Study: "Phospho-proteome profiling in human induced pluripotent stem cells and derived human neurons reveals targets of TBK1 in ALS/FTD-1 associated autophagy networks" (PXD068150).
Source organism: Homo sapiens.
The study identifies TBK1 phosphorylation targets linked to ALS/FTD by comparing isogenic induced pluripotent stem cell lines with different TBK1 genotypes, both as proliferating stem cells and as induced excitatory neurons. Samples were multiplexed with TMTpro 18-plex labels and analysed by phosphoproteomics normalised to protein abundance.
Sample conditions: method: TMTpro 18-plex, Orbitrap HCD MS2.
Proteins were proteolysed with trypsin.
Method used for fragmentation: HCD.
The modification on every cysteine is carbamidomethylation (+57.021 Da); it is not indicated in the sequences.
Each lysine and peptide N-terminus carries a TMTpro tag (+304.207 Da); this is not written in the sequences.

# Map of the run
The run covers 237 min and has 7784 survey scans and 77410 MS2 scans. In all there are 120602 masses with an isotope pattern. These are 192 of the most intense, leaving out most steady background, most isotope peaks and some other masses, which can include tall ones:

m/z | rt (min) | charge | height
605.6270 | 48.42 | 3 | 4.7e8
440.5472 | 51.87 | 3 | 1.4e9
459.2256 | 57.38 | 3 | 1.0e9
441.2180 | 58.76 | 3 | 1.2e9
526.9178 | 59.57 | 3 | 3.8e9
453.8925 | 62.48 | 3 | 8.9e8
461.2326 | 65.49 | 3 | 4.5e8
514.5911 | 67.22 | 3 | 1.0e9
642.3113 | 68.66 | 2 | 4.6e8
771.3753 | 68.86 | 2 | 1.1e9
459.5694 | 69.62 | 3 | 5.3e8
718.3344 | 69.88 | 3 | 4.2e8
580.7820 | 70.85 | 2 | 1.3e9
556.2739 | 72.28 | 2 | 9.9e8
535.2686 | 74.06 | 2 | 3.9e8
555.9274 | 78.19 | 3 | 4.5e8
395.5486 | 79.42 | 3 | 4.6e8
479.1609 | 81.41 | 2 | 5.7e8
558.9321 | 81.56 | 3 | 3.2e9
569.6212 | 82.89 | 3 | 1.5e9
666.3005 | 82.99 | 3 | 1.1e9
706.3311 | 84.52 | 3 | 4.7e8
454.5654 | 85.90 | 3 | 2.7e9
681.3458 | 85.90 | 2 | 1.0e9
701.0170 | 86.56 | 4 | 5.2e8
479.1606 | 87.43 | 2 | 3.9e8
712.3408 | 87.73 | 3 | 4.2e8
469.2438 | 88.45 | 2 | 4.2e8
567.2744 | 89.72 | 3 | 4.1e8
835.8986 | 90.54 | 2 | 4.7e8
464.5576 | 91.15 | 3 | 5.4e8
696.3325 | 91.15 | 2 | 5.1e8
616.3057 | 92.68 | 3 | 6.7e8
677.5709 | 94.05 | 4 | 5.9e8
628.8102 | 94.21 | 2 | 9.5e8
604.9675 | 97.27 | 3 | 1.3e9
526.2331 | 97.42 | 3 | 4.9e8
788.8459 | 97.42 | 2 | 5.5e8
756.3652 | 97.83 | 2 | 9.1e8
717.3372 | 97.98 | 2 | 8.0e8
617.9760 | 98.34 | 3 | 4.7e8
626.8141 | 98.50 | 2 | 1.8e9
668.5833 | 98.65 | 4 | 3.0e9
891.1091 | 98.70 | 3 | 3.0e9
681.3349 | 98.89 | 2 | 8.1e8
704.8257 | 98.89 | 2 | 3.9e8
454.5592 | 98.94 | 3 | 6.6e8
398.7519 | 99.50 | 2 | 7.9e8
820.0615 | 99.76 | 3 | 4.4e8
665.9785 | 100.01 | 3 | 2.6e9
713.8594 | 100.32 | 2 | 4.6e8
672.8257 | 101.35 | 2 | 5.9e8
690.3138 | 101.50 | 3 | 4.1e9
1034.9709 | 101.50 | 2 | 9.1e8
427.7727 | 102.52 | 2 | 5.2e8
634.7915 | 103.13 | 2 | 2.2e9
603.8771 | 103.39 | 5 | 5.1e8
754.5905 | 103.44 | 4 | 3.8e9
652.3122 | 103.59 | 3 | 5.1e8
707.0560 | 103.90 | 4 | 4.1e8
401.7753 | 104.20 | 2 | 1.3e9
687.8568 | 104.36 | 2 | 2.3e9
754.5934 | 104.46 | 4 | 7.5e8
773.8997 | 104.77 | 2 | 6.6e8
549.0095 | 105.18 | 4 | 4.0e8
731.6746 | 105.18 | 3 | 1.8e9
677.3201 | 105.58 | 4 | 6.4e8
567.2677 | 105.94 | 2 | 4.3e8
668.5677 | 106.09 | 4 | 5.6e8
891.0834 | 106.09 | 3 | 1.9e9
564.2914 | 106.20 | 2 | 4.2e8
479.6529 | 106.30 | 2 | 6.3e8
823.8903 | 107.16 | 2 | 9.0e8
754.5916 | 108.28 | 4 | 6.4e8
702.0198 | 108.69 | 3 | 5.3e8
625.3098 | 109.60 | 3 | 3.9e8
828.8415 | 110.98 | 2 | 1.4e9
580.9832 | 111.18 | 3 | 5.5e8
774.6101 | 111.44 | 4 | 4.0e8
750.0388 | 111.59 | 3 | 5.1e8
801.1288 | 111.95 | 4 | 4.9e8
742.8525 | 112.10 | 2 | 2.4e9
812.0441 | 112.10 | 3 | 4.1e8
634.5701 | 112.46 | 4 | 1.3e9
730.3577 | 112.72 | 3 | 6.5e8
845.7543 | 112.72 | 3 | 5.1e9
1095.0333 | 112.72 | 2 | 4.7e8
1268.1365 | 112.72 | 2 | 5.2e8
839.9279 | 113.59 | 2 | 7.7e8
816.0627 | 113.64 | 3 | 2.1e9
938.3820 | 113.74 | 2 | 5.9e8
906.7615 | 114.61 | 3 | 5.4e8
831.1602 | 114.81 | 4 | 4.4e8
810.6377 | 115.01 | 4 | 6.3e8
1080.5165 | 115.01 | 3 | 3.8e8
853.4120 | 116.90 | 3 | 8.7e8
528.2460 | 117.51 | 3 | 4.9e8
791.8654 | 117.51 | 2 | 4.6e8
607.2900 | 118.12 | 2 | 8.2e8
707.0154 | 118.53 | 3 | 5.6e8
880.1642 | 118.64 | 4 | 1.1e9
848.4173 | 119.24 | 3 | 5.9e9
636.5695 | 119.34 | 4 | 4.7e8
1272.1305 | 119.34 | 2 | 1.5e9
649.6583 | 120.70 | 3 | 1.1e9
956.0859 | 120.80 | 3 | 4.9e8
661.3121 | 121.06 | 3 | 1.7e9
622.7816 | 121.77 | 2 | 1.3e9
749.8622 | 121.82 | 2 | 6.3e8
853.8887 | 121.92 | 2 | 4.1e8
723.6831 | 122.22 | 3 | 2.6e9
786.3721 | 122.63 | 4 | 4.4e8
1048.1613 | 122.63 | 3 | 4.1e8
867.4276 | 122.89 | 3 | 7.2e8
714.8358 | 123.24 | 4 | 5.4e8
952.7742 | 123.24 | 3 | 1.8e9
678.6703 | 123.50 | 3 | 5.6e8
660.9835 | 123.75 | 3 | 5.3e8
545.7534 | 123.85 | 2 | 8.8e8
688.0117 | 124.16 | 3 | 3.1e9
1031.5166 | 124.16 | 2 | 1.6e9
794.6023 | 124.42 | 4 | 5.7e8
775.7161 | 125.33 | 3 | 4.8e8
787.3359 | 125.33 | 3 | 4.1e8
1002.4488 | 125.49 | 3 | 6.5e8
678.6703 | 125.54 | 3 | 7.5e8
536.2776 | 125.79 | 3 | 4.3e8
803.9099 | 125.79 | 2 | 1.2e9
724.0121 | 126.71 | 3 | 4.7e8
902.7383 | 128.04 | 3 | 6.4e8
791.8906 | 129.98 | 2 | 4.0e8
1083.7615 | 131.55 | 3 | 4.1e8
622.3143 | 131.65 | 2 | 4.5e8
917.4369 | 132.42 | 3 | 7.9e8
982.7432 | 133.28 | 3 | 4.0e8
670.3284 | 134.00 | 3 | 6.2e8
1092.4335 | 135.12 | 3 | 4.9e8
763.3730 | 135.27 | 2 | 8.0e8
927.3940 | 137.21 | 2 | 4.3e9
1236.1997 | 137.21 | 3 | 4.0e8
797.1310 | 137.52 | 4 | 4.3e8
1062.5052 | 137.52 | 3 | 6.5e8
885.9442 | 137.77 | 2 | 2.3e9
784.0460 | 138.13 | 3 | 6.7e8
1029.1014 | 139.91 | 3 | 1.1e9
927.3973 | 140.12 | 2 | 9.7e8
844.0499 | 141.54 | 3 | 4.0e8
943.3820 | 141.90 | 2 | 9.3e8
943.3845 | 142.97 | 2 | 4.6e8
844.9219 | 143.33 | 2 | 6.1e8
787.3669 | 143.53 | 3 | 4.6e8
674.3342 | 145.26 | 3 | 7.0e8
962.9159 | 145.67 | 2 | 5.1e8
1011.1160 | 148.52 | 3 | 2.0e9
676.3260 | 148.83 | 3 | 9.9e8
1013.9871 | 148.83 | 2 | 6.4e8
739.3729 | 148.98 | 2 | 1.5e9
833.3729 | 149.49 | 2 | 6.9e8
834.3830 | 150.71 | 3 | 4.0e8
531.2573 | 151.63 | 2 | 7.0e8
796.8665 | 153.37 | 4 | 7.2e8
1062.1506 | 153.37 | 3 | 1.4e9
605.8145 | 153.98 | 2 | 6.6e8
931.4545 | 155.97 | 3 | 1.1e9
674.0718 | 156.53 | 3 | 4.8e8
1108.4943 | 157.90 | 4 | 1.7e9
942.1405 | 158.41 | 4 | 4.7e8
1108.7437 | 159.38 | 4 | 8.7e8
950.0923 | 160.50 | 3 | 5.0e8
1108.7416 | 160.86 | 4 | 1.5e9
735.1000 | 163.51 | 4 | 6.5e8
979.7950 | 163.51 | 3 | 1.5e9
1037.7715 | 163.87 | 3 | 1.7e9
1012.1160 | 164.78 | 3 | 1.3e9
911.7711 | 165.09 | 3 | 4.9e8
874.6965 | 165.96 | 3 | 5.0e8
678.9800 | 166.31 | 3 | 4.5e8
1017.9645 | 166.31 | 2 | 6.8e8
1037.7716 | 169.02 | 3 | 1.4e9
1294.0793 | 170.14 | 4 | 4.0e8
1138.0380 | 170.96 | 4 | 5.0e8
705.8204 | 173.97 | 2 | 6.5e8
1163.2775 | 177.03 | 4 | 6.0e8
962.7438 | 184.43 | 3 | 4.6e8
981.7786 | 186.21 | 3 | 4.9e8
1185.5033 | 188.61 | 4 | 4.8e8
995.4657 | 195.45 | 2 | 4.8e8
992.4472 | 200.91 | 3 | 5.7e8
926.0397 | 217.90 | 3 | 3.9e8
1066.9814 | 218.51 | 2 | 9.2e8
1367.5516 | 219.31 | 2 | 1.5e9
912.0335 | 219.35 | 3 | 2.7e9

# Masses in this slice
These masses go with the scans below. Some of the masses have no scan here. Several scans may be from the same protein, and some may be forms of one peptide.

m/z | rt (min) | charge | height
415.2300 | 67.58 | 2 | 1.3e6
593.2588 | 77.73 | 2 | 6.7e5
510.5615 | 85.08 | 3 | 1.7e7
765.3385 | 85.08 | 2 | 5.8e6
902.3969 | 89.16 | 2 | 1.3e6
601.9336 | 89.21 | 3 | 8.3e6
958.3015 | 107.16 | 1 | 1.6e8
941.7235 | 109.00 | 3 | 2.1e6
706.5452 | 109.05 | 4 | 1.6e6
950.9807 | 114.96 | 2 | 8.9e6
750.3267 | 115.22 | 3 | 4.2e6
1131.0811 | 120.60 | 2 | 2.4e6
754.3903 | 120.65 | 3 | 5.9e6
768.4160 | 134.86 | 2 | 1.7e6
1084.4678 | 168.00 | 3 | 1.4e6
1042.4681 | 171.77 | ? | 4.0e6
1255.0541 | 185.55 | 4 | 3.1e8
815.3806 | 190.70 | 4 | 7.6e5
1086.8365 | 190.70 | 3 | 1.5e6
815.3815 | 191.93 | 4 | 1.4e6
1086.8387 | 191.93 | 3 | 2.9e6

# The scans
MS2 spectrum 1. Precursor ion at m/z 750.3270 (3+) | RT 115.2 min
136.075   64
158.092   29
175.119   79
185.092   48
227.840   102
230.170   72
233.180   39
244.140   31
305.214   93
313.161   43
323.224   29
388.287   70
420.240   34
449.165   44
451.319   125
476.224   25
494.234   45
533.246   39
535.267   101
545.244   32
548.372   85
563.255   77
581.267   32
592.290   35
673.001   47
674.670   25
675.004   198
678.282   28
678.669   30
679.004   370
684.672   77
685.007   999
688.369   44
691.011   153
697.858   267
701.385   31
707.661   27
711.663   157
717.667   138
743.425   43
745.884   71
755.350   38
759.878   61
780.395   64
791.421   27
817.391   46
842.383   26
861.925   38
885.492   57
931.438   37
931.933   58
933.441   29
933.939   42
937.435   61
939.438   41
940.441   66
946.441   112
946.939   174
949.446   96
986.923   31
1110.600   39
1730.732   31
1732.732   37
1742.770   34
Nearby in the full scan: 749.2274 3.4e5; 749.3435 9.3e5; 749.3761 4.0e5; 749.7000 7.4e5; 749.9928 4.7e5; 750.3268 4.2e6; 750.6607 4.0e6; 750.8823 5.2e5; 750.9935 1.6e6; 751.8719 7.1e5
Best hit: DDGYSTKDS(+79.97)YSS(+79.97)R (confidence 80%); or DDGYSTKDS(+79.97)YS(+79.97)SR (confidence 10%); or DDGYST(+79.97)KDSYSS(+79.97)R (confidence 5%)
Protein: RNA-binding motif protein, X chromosome (RBMX, P38159) (or a close relative)
Peak labels for the first candidate: 136.075 imm Y, 158.092 y1-NH3, 175.119 y1, 244.140 y2-H3PO4, 305.214 cleaved tag, 420.240 b1, 494.234 y4-H3PO4, 535.267 b2, 592.290 b3, 688.369 b7^2+, 717.667 precursor-H3PO4^3+, 745.884 b8^2+, 755.350 b4, 780.395 b9-H3PO4^2+, 842.383 b5, 861.925 b10-H3PO4^2+

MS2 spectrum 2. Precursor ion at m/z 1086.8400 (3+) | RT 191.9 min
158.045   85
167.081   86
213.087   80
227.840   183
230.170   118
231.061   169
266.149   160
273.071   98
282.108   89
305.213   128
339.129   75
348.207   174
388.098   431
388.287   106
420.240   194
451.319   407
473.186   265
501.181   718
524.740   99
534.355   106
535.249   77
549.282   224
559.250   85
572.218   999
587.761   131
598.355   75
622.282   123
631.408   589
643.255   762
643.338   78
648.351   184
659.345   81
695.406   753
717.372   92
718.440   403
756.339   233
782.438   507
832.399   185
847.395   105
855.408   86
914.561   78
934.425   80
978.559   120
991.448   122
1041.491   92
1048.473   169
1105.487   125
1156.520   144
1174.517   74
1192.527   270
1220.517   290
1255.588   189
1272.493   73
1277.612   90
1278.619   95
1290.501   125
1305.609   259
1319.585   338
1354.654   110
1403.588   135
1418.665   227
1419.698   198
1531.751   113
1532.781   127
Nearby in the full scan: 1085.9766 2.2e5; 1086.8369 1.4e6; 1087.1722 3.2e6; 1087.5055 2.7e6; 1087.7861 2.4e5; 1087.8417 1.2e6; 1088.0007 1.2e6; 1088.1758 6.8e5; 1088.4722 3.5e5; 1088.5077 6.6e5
Best hit: DEVS(+79.97)DTDSGIILQSGPDS(+79.97)PVSPM(+15.99)K (confidence 65%); or DEVS(+79.97)DTDSGIILQS(+79.97)GPDSPVSPM(+15.99)K (confidence 15%); or DEVSDT(+79.97)DSGIILQSGPDS(+79.97)PVSPM(+15.99)K (confidence 10%)
Protein: Innate immunity activator protein (INAVA, Q3KP66)
Peak labels for the first candidate: 305.213 cleaved tag, 348.207 y3^2+, 420.240 b1, 451.319 y1, 534.355 y2-CH4SO, 549.282 b2, 598.355 y2, 622.282 y8-NH3^2+, 631.408 y3-CH4SO, 648.351 b3, 695.406 y3, 717.372 b4-H3PO4, 718.440 y4-CH4SO, 782.438 y4, 832.399 b5-H3PO4, 914.561 y6-CH4SO, 978.559 y6, 1048.473 b7-H3PO4, 1192.527 b9-H3PO4, 1272.493 b9-H2O, 1290.501 b9, 1305.609 b10-H3PO4, 1403.588 b10

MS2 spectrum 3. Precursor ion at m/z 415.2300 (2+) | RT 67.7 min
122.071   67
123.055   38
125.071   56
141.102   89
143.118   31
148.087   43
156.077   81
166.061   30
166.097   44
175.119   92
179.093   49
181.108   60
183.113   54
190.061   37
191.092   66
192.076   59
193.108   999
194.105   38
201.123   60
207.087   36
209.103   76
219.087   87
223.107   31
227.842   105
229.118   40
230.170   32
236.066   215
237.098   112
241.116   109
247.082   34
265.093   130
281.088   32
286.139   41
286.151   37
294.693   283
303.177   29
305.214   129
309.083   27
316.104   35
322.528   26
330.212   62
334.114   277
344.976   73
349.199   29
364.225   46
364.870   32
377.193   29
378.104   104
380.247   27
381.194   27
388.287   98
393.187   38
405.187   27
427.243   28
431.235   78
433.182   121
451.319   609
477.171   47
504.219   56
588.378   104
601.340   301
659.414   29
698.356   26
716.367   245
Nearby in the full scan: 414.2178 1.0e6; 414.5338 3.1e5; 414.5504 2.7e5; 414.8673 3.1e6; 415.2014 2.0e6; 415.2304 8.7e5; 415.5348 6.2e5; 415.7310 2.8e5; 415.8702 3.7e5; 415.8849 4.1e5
Best hit: no peptide assigned

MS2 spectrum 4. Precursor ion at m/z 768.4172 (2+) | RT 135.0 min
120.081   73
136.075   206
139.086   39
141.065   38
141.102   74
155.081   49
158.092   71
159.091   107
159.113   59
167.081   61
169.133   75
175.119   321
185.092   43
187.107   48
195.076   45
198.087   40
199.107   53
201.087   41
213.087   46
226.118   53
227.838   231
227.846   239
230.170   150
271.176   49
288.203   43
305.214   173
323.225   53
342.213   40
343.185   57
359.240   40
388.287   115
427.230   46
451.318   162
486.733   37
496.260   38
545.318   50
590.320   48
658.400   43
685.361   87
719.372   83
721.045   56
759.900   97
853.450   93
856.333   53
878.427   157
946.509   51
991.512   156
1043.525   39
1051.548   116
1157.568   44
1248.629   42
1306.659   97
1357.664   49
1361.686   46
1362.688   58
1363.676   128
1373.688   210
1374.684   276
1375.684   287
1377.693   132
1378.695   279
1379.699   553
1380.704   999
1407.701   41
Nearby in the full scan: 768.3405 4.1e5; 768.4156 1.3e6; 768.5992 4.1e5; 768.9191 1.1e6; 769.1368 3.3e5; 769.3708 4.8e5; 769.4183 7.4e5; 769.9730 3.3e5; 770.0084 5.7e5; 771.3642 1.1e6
Best hit: GNNSSNIWALR (confidence 99%)
Protein: Beta-adducin (ADD2, P35612)
Peak labels: 158.092 y1-NH3, 159.091 imm W, 175.119 y1, 271.176 y2-NH3, 288.203 y2, 305.214 cleaved tag, 342.213 y3-NH3, 359.240 y3, 545.318 y4, 590.320 b3, 658.400 y5, 759.900 precursor-NH3^2+, 878.427 b6, 946.509 y8, 991.512 b7, 1043.525 y9-NH3, 1157.568 y10-NH3, 1248.629 b9

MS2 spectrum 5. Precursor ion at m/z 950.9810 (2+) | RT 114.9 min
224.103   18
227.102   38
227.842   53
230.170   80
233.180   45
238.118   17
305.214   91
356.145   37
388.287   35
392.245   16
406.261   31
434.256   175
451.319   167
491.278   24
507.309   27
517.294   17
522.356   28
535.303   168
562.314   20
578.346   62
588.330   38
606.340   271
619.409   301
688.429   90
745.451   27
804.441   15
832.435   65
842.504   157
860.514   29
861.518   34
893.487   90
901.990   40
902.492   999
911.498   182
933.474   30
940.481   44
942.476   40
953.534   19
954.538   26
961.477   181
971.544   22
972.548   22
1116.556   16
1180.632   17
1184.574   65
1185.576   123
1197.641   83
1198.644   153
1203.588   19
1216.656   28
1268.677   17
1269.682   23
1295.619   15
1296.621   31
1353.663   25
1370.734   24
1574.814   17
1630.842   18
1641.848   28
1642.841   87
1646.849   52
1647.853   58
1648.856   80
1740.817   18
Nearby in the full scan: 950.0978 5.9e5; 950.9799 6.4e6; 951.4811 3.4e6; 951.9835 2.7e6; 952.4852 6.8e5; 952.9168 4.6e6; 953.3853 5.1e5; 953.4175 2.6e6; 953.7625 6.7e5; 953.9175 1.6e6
Best hit: ETAPEEPGS(+79.97)PAK (confidence 99%)
Protein: Beta-adducin (ADD2, P35612)
Peak labels: 227.102 internal PE, 305.214 cleaved tag, 356.145 internal PEE, 406.261 a1, 434.256 b1, 451.319 y1, 507.309 a2, 517.294 b2-H2O, 522.356 y2, 535.303 b2, 578.346 a3, 588.330 b3-H2O, 606.340 b3, 619.409 y3, 688.429 y4-H3PO4, 745.451 y5-H3PO4, 804.441 a5, 832.435 b5, 842.504 y6-H3PO4, 901.990 precursor-H3PO4^2+, 940.481 y6, 961.477 b6, 971.544 y7-H3PO4, 972.548 y7-H3PO4 iso1, 1184.574 b9-H3PO4, 1197.641 y9-H3PO4, 1268.677 y10-H3PO4, 1269.682 y10-H3PO4 iso1, 1295.619 y9

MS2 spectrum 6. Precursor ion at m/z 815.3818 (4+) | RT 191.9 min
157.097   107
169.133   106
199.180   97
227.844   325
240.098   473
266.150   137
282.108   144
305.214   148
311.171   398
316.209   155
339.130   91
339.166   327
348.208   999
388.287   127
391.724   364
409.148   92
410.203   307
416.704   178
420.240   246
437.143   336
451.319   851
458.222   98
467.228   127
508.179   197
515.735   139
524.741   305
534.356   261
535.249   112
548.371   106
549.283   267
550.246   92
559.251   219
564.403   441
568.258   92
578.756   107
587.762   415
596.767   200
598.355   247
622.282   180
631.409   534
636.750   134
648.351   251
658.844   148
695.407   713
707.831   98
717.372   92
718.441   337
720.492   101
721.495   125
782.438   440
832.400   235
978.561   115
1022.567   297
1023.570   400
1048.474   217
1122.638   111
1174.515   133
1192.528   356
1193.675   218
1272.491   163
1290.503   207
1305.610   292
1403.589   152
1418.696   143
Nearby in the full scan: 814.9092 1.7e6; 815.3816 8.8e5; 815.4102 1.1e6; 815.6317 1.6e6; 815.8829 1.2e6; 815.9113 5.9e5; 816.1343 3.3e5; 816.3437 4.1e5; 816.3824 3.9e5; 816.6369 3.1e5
Best hit: DEVS(+79.97)DTDSGIILQSGPDS(+79.97)PVSPM(+15.99)K (confidence 95%)
Protein: Innate immunity activator protein (INAVA, Q3KP66)
Peak labels: 305.214 cleaved tag, 316.209 y3-CH4SO^2+, 348.208 y3^2+, 391.724 y4^2+, 420.240 b1, 451.319 y1, 534.356 y2-CH4SO, 549.283 b2, 598.355 y2, 622.282 y8-NH3^2+, 631.409 y3-CH4SO, 648.351 b3, 658.844 y10-H3PO4^2+, 695.407 y3, 707.831 y10^2+, 717.372 b4-H3PO4, 718.441 y4-CH4SO, 782.438 y4, 832.400 b5-H3PO4, 978.561 y6, 1048.474 b7-H3PO4, 1192.528 b9-H3PO4, 1272.491 b9-H2O, 1290.503 b9, 1305.610 b10-H3PO4, 1403.589 b10, 1418.696 b11-H3PO4

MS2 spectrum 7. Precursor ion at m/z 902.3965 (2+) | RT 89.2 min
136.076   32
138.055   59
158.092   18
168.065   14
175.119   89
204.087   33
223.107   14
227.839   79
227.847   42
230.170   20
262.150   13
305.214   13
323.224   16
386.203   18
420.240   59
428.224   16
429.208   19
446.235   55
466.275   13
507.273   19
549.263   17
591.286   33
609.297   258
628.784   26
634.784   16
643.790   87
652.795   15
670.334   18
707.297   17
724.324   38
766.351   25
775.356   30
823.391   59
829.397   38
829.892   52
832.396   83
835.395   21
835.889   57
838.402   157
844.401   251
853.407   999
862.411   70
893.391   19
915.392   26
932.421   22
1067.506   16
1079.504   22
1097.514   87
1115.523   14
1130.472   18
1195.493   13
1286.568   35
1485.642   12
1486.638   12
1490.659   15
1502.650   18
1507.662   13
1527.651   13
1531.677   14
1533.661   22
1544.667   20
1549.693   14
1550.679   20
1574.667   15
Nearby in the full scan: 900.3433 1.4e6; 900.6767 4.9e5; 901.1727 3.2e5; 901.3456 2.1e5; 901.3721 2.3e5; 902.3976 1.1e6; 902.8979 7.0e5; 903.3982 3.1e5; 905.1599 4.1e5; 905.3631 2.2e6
Best hit: DSYS(+79.97)SRDYPSSR (confidence 55%); or DSYSS(+79.97)RDYPSSR (confidence 45%)
Protein: RNA-binding motif protein, X chromosome (RBMX, P38159) (or a close relative)
Peak labels for the first candidate: 136.076 imm Y, 158.092 y1-NH3, 175.119 y1, 262.150 y2, 305.214 cleaved tag, 420.240 b1, 428.224 y4-H2O, 429.208 y4-NH3, 446.235 y4, 507.273 b2, 549.263 b7-H3PO4^2+, 591.286 y5-H2O, 609.297 y5, 643.790 y11-H3PO4^2+, 670.334 b3, 707.297 y6-NH3, 724.324 y6, 766.351 b11-H3PO4^2+, 853.407 precursor-H3PO4^2+, 862.411 y7-H2O, 893.391 precursor-H2O^2+, 1097.514 b7-H3PO4, 1195.493 b7, 1286.568 y11-H3PO4

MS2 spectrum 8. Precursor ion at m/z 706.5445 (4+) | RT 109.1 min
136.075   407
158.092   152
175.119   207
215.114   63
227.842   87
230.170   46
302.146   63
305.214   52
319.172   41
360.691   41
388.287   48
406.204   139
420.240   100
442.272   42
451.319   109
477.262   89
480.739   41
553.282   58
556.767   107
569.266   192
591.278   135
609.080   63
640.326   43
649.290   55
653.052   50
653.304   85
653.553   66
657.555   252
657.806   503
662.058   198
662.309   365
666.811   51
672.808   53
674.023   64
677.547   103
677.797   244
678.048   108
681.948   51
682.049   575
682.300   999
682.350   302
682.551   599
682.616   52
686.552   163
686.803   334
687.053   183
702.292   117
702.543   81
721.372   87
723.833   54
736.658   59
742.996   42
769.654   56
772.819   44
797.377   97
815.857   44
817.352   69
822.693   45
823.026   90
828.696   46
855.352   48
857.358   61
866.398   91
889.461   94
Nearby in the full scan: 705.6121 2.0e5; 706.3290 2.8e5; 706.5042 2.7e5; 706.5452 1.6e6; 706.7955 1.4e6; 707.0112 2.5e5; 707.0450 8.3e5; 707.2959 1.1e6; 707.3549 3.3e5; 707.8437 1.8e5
Best hit: DGYGGSRDS(+79.97)YSSSRS(+79.97)DLYSSGR (confidence 50%); or DGYGGSRDS(+79.97)YSSS(+79.97)RSDLYSSGR (confidence 15%); or DGYGGSRDS(+79.97)YSS(+79.97)SRSDLYSSGR (confidence 15%); or DGYGGSRDS(+79.97)YS(+79.97)SSRSDLYSSGR (confidence 10%)
Protein: RNA-binding motif protein, X chromosome (RBMX, P38159)
Peak labels for the first candidate: 136.075 imm Y, 158.092 y1-NH3, 175.119 y1, 215.114 y2-NH3, 302.146 y3-NH3, 305.214 cleaved tag, 319.172 y3, 406.204 y4, 420.240 b1, 477.262 b2, 556.767 b8^2+, 569.266 y5, 591.278 b9-H3PO4^2+, 640.326 b3, 672.808 b10-H3PO4^2+, 682.049 precursor-H3PO4^4+, 682.300 precursor-H3PO4^4+ iso1, 682.350 y6, 682.551 precursor-H3PO4^4+ iso2, 702.292 precursor-NH3^4+, 702.543 precursor-NH3^4+ iso1, 723.833 y13-H3PO4^2+, 772.819 y13^2+, 797.377 y7, 866.398 y8-H3PO4

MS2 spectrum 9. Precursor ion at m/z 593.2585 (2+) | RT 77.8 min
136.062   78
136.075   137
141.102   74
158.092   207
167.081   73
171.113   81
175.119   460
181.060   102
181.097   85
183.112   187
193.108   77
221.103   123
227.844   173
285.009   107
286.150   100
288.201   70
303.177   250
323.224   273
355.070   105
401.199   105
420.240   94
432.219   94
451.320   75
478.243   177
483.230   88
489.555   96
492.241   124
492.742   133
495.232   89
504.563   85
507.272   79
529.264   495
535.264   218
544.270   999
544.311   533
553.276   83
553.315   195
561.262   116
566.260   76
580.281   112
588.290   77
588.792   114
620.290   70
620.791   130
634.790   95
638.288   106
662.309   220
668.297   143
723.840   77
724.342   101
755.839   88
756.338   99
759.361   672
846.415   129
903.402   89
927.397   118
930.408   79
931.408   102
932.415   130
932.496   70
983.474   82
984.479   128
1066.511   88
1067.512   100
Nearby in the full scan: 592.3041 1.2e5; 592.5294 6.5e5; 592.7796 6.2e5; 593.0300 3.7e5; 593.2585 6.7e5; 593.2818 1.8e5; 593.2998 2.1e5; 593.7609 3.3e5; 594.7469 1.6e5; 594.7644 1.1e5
Best hit: DSYSSS(+79.97)R (confidence 45%); or DSYS(+79.97)SSR (confidence 25%); or DSYSS(+79.97)SR (confidence 20%)
Protein: RNA-binding motif protein, X chromosome (RBMX, P38159) (or a close relative)
Peak labels for the first candidate: 136.075 imm Y, 158.092 y1-NH3, 175.119 y1, 420.240 b1, 507.272 b2, 544.270 precursor-H3PO4^2+, 668.297 y6-H3PO4

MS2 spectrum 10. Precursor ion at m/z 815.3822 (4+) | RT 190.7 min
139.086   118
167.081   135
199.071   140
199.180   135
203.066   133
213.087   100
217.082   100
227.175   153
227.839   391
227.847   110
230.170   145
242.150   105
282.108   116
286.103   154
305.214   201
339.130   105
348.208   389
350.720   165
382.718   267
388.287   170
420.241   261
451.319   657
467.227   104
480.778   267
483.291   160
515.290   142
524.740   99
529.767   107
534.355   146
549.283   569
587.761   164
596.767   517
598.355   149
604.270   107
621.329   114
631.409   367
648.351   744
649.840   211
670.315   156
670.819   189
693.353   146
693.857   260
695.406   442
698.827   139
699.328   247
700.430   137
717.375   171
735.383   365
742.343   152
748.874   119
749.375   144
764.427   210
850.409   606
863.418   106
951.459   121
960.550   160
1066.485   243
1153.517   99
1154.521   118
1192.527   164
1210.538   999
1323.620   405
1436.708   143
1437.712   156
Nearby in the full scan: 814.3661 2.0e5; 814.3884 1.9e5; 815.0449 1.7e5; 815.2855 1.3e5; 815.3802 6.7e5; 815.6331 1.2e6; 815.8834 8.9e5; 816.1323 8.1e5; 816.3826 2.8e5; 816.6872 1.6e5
The same precursor as scan 6. A modification may sit on another residue here, which would move the fragments between the two sites. Shared peaks include that scan's b1, b2, b3, y1, y2, y3 and y3^2+.
Best hit: DEVSDTDSGIILQSGPDS(+79.97)PVS(+79.97)PM(+15.99)K (confidence 98%)
Protein: Innate immunity activator protein (INAVA, Q3KP66)
Peak labels: 199.071 internal DT-H2O, 199.180 internal II-CO, 203.066 internal SD, 213.087 internal PD, 217.082 internal DT, 227.175 internal II, 242.150 internal LQ, 305.214 cleaved tag, 348.208 y3^2+, 382.718 y4-H3PO4^2+, 420.241 b1, 451.319 y1, 480.778 y6-H3PO4^2+, 529.767 y6^2+, 534.355 y2-CH4SO, 549.283 b2, 598.355 y2, 631.409 y3-CH4SO, 648.351 b3, 670.315 y9-H3PO4^2+, 670.819 y9-H3PO4^2+ iso1, 695.406 y3, 698.827 y10-H3PO4^2+, 717.375 b4-H2O, 735.383 b4, 742.343 y11-H3PO4^2+, 764.427 y4-H3PO4, 850.409 b5, 951.459 b6, 960.550 y6-H3PO4, 1066.485 b7, 1153.517 b8, 1154.521 y18^2+, 1192.527 b9-H2O, 1210.538 b9, 1323.620 b10, 1436.708 b11, 1437.712 b11 iso1

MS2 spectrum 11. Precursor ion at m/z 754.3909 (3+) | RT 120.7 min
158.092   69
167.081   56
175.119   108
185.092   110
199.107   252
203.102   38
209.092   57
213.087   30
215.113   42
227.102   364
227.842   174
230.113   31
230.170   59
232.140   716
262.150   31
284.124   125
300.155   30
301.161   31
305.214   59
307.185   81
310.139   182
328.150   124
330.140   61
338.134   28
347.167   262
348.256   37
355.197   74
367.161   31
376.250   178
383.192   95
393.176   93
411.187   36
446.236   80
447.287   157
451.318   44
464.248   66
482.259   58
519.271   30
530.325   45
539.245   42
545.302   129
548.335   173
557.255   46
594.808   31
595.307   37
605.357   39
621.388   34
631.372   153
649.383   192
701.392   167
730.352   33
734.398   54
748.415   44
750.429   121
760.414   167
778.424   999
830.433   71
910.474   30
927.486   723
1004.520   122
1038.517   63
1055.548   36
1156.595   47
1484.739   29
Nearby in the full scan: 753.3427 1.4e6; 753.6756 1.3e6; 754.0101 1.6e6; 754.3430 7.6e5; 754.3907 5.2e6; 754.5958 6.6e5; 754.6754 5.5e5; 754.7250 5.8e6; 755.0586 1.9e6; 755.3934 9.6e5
Best hit: AATTEPETTQPEGVVVN(+0.98)GR (confidence 99%)
Protein: Beta-adducin (ADD2, P35612)
Peak labels: 158.092 y1-NH3, 175.119 y1, 185.092 internal TT-H2O, 199.107 internal EP-CO, 203.102 internal TT, 209.092 internal EP-H2O, 215.113 y2-NH3, 227.102 internal EP, 230.113 internal TQ, 232.140 y2, 284.124 internal PEG, 305.214 cleaved tag, 310.139 internal TEP-H2O, 328.150 internal TEP, 330.140 y3-NH3, 347.167 y3, 348.256 a1, 376.250 b1, 383.192 internal PEGV, 446.236 y4, 447.287 b2, 464.248 y9^2+, 482.259 internal PEGVV, 519.271 y10-H2O^2+, 530.325 b3-H2O, 545.302 y5, 548.335 b3, 557.255 internal PETTQ, 621.388 a4, 631.372 b4-H2O, 649.383 b4, 701.392 y7, 750.429 a5, 760.414 b5-H2O, 778.424 b5, 830.433 y8, 927.486 y9, 1004.520 b7, 1038.517 y10-NH3, 1055.548 y10, 1156.595 y11

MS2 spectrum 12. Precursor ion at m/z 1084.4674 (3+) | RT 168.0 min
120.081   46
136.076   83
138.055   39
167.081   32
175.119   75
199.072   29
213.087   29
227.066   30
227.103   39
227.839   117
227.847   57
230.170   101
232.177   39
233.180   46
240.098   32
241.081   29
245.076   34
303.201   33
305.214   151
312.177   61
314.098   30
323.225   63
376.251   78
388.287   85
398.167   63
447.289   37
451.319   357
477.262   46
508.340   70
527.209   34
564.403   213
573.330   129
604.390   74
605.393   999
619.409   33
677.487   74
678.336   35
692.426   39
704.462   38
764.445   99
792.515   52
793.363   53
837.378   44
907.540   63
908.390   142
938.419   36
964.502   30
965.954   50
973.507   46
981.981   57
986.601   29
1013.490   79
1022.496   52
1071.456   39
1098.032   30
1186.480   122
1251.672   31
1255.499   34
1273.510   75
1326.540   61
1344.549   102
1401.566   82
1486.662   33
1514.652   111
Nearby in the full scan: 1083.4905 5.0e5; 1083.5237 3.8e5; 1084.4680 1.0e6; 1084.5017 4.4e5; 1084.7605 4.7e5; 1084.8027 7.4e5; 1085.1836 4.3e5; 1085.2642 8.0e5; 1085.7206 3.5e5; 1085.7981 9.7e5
Best hit: GDSNDDYDSAGLLSDEDCM(+15.99)S(+79.97)VPGK (confidence 60%); or GDSNDDYDSAGLLS(+79.97)DEDCM(+15.99)SVPGK (confidence 35%)
Protein: Protein LTV1 homolog (LTV1, Q96GA3)
Peak labels for the first candidate: 136.076 imm Y, 227.066 internal DE-H2O, 245.076 internal DE, 303.201 y3^2+, 305.214 cleaved tag, 451.319 y1, 477.262 b2, 508.340 y2, 605.393 y3, 678.336 b4, 704.462 y4, 793.363 b5, 908.390 b6, 1071.456 b7, 1186.480 b8, 1255.499 b9-H2O, 1273.510 b9, 1326.540 b10-H2O, 1344.549 b10, 1401.566 b11, 1486.662 a12, 1514.652 b12

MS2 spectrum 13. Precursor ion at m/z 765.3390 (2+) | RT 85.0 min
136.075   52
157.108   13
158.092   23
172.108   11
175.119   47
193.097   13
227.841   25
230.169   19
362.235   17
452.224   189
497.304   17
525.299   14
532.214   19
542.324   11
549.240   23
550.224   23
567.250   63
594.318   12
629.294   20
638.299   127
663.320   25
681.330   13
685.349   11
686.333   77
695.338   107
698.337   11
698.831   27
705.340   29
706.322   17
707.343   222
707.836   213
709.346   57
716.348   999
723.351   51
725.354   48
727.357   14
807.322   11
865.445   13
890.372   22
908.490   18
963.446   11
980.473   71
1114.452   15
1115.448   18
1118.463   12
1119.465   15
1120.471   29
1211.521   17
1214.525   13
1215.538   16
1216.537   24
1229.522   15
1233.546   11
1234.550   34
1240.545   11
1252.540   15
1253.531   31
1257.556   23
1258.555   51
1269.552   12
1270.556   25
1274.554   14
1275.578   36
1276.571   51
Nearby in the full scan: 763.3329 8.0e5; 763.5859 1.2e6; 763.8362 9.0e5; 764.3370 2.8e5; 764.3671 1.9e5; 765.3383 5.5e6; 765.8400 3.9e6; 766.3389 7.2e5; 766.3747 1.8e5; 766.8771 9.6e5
Best hit: GYS(+79.97)DRDGYGR (confidence 99%)
Protein: RNA-binding motif protein, X chromosome (RBMX, P38159)
Peak labels: 136.075 imm Y, 157.108 y1-H2O, 158.092 y1-NH3, 175.119 y1, 362.235 b1, 452.224 y4, 497.304 a2, 525.299 b2, 549.240 y5-H2O, 550.224 y5-NH3, 567.250 y5, 594.318 b3-H3PO4, 629.294 b9-H3PO4^2+, 705.340 y6-H2O, 706.322 y6-NH3, 709.346 b4-H3PO4, 716.348 precursor-H3PO4^2+, 723.351 y6, 807.322 b4, 865.445 b5-H3PO4, 980.473 b6-H3PO4

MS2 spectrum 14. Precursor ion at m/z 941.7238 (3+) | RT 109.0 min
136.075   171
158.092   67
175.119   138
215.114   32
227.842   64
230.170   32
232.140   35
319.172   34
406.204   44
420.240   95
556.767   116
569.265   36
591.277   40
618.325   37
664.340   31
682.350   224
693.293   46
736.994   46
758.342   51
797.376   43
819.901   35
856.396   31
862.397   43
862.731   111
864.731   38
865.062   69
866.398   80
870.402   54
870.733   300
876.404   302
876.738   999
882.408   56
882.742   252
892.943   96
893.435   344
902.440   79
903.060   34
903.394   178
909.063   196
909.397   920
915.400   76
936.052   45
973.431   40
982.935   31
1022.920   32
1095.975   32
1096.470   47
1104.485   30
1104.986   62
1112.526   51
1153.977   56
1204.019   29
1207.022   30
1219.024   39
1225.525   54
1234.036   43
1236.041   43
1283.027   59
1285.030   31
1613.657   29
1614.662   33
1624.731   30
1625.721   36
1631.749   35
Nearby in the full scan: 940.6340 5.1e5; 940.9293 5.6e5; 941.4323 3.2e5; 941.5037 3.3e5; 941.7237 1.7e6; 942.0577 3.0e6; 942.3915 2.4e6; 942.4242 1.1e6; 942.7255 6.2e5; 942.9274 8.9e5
Best hit: DGYGGSRDS(+79.97)YSSSRS(+79.97)DLYSSGR (confidence 55%); or DGYGGSRDS(+79.97)YSSS(+79.97)RSDLYSSGR (confidence 10%); or DGYGGSRDS(+79.97)YSS(+79.97)SRSDLYSSGR (confidence 10%); or DGYGGSRDS(+79.97)YS(+79.97)SSRSDLYSSGR (confidence 5%)
Protein: RNA-binding motif protein, X chromosome (RBMX, P38159), if the peptide is right
Peak labels for the first candidate: 136.075 imm Y, 158.092 y1-NH3, 175.119 y1, 215.114 y2-NH3, 232.140 y2, 319.172 y3, 406.204 y4, 420.240 b1, 556.767 b8^2+, 569.265 y5, 591.277 b9-H3PO4^2+, 664.340 y6-H2O, 682.350 y6, 797.376 y7, 866.398 y8-H3PO4, 909.063 precursor-H3PO4^3+, 936.052 precursor-NH3^3+, 1112.526 b8, 1204.019 b19-H3PO4^2+, 1613.657 y14-H3PO4, 1614.662 y14-H3PO4 iso1

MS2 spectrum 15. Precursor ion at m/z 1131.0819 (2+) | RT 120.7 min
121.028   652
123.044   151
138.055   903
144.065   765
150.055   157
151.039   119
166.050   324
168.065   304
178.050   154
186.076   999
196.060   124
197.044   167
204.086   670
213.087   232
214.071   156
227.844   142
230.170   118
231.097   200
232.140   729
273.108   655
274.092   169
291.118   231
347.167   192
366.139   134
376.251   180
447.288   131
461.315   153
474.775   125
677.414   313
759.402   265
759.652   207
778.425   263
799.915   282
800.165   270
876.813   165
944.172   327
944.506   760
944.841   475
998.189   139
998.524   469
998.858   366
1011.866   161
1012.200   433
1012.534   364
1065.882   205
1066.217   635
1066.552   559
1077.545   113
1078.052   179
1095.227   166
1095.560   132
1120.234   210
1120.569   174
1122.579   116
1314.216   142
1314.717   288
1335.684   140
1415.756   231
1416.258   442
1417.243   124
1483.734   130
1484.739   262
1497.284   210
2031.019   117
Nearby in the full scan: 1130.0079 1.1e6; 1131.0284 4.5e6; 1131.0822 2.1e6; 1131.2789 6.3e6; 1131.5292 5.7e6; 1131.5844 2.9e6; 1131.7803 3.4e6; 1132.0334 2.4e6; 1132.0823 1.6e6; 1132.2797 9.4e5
The same neutral mass as scan 11, in a different charge state and at about the same time. The peaks in common include that scan's b1, b2, b5, y2 and y3.
Best hit: AATTEPETTQPEGVVVN(+0.98)GR (confidence 70%)
Protein: Beta-adducin (ADD2, P35612), if the peptide is right
Peak labels: 232.140 y2, 347.167 y3, 376.251 b1, 447.288 b2, 778.425 b5, 1483.734 y14

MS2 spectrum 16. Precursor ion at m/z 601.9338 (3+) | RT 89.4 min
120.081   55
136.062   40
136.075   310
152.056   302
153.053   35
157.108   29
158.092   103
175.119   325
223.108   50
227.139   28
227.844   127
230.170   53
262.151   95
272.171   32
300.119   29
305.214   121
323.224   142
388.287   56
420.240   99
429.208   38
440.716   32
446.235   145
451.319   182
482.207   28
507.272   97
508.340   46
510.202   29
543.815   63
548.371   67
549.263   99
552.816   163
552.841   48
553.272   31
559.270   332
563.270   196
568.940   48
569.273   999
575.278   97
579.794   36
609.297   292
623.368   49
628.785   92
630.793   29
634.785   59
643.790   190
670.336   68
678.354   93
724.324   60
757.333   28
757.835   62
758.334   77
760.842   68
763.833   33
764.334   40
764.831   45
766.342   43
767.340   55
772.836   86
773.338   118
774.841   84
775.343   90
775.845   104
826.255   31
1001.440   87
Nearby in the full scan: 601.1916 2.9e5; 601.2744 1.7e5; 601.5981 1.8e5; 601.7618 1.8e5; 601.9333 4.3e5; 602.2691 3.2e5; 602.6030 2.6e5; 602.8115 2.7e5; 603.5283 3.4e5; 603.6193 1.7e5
Best hit: DSYSS(+79.97)RDYPSSR (confidence 60%); or DSYS(+79.97)SRDYPSSR (confidence 40%)
Protein: RNA-binding motif protein, X chromosome (RBMX, P38159) (or a close relative)
Peak labels for the first candidate: 136.075 imm Y, 157.108 y1-H2O, 158.092 y1-NH3, 175.119 y1, 262.151 y2, 305.214 cleaved tag, 420.240 b1, 429.208 y4-NH3, 440.716 y7^2+, 446.235 y4, 507.272 b2, 549.263 b7-H3PO4^2+, 569.273 precursor-H3PO4^3+, 609.297 y5, 630.793 b8-H3PO4^2+, 643.790 y11-H3PO4^2+, 670.336 b3, 724.324 y6

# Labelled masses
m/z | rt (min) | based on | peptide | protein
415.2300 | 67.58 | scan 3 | unlabelled | -
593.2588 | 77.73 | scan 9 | DSYSSS(+79.97)R (site uncertain) | RBMX (or a close relative)
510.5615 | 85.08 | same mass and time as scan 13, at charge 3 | GYS(+79.97)DRDGYGR | RBMX
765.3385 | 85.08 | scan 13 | GYS(+79.97)DRDGYGR | RBMX
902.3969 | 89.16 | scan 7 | DSYS(+79.97)SRDYPSSR (site uncertain) | RBMX (or a close relative)
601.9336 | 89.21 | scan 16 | DSYSS(+79.97)RDYPSSR (site uncertain) | RBMX (or a close relative)
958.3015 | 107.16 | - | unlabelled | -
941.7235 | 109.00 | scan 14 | DGYGGSRDS(+79.97)YSSSRS(+79.97)DLYSSGR (uncertain) | RBMX, if the peptide is right
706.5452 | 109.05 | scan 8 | DGYGGSRDS(+79.97)YSSSRS(+79.97)DLYSSGR (site uncertain) | RBMX
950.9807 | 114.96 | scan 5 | ETAPEEPGS(+79.97)PAK | ADD2
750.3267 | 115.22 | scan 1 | DDGYSTKDS(+79.97)YSS(+79.97)R (site uncertain) | RBMX (or a close relative)
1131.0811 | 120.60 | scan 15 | AATTEPETTQPEGVVVN(+0.98)GR (uncertain) | ADD2, if the peptide is right
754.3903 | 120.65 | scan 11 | AATTEPETTQPEGVVVN(+0.98)GR | ADD2
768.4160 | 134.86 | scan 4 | GNNSSNIWALR | ADD2
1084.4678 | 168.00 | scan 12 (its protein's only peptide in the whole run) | GDSNDDYDSAGLLSDEDCM(+15.99)S(+79.97)VPGK (site uncertain) | LTV1 (rests on one peptide)
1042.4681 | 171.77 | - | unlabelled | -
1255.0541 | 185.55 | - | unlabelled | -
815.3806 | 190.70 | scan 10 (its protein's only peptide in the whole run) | DEVSDTDSGIILQSGPDS(+79.97)PVS(+79.97)PM(+15.99)K | INAVA (rests on one peptide)
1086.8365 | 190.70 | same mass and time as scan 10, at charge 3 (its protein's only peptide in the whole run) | DEVSDTDSGIILQSGPDS(+79.97)PVS(+79.97)PM(+15.99)K | INAVA (rests on one peptide)
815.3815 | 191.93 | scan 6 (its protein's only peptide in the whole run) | DEVS(+79.97)DTDSGIILQSGPDS(+79.97)PVSPM(+15.99)K | INAVA (rests on one peptide)
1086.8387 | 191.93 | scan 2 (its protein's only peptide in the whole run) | DEVS(+79.97)DTDSGIILQSGPDS(+79.97)PVSPM(+15.99)K (site uncertain) | INAVA (rests on one peptide)

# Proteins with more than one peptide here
- Scans 1, 7, 8, 9, 13 and 16: 5 peptides of RNA-binding motif protein, X chromosome (RBMX, P38159). These scans cover residues 211-229, 259-268 and 318-339 of its 391 residues. 3 of the peptides could also come from a close relative. Scan 14 may belong here too.
- Scans 4, 5 and 11: 3 peptides of Beta-adducin (ADD2, P35612). These scans cover residues 78-88, 584-595 and 634-652 of its 726 residues. Scan 15 may belong here too.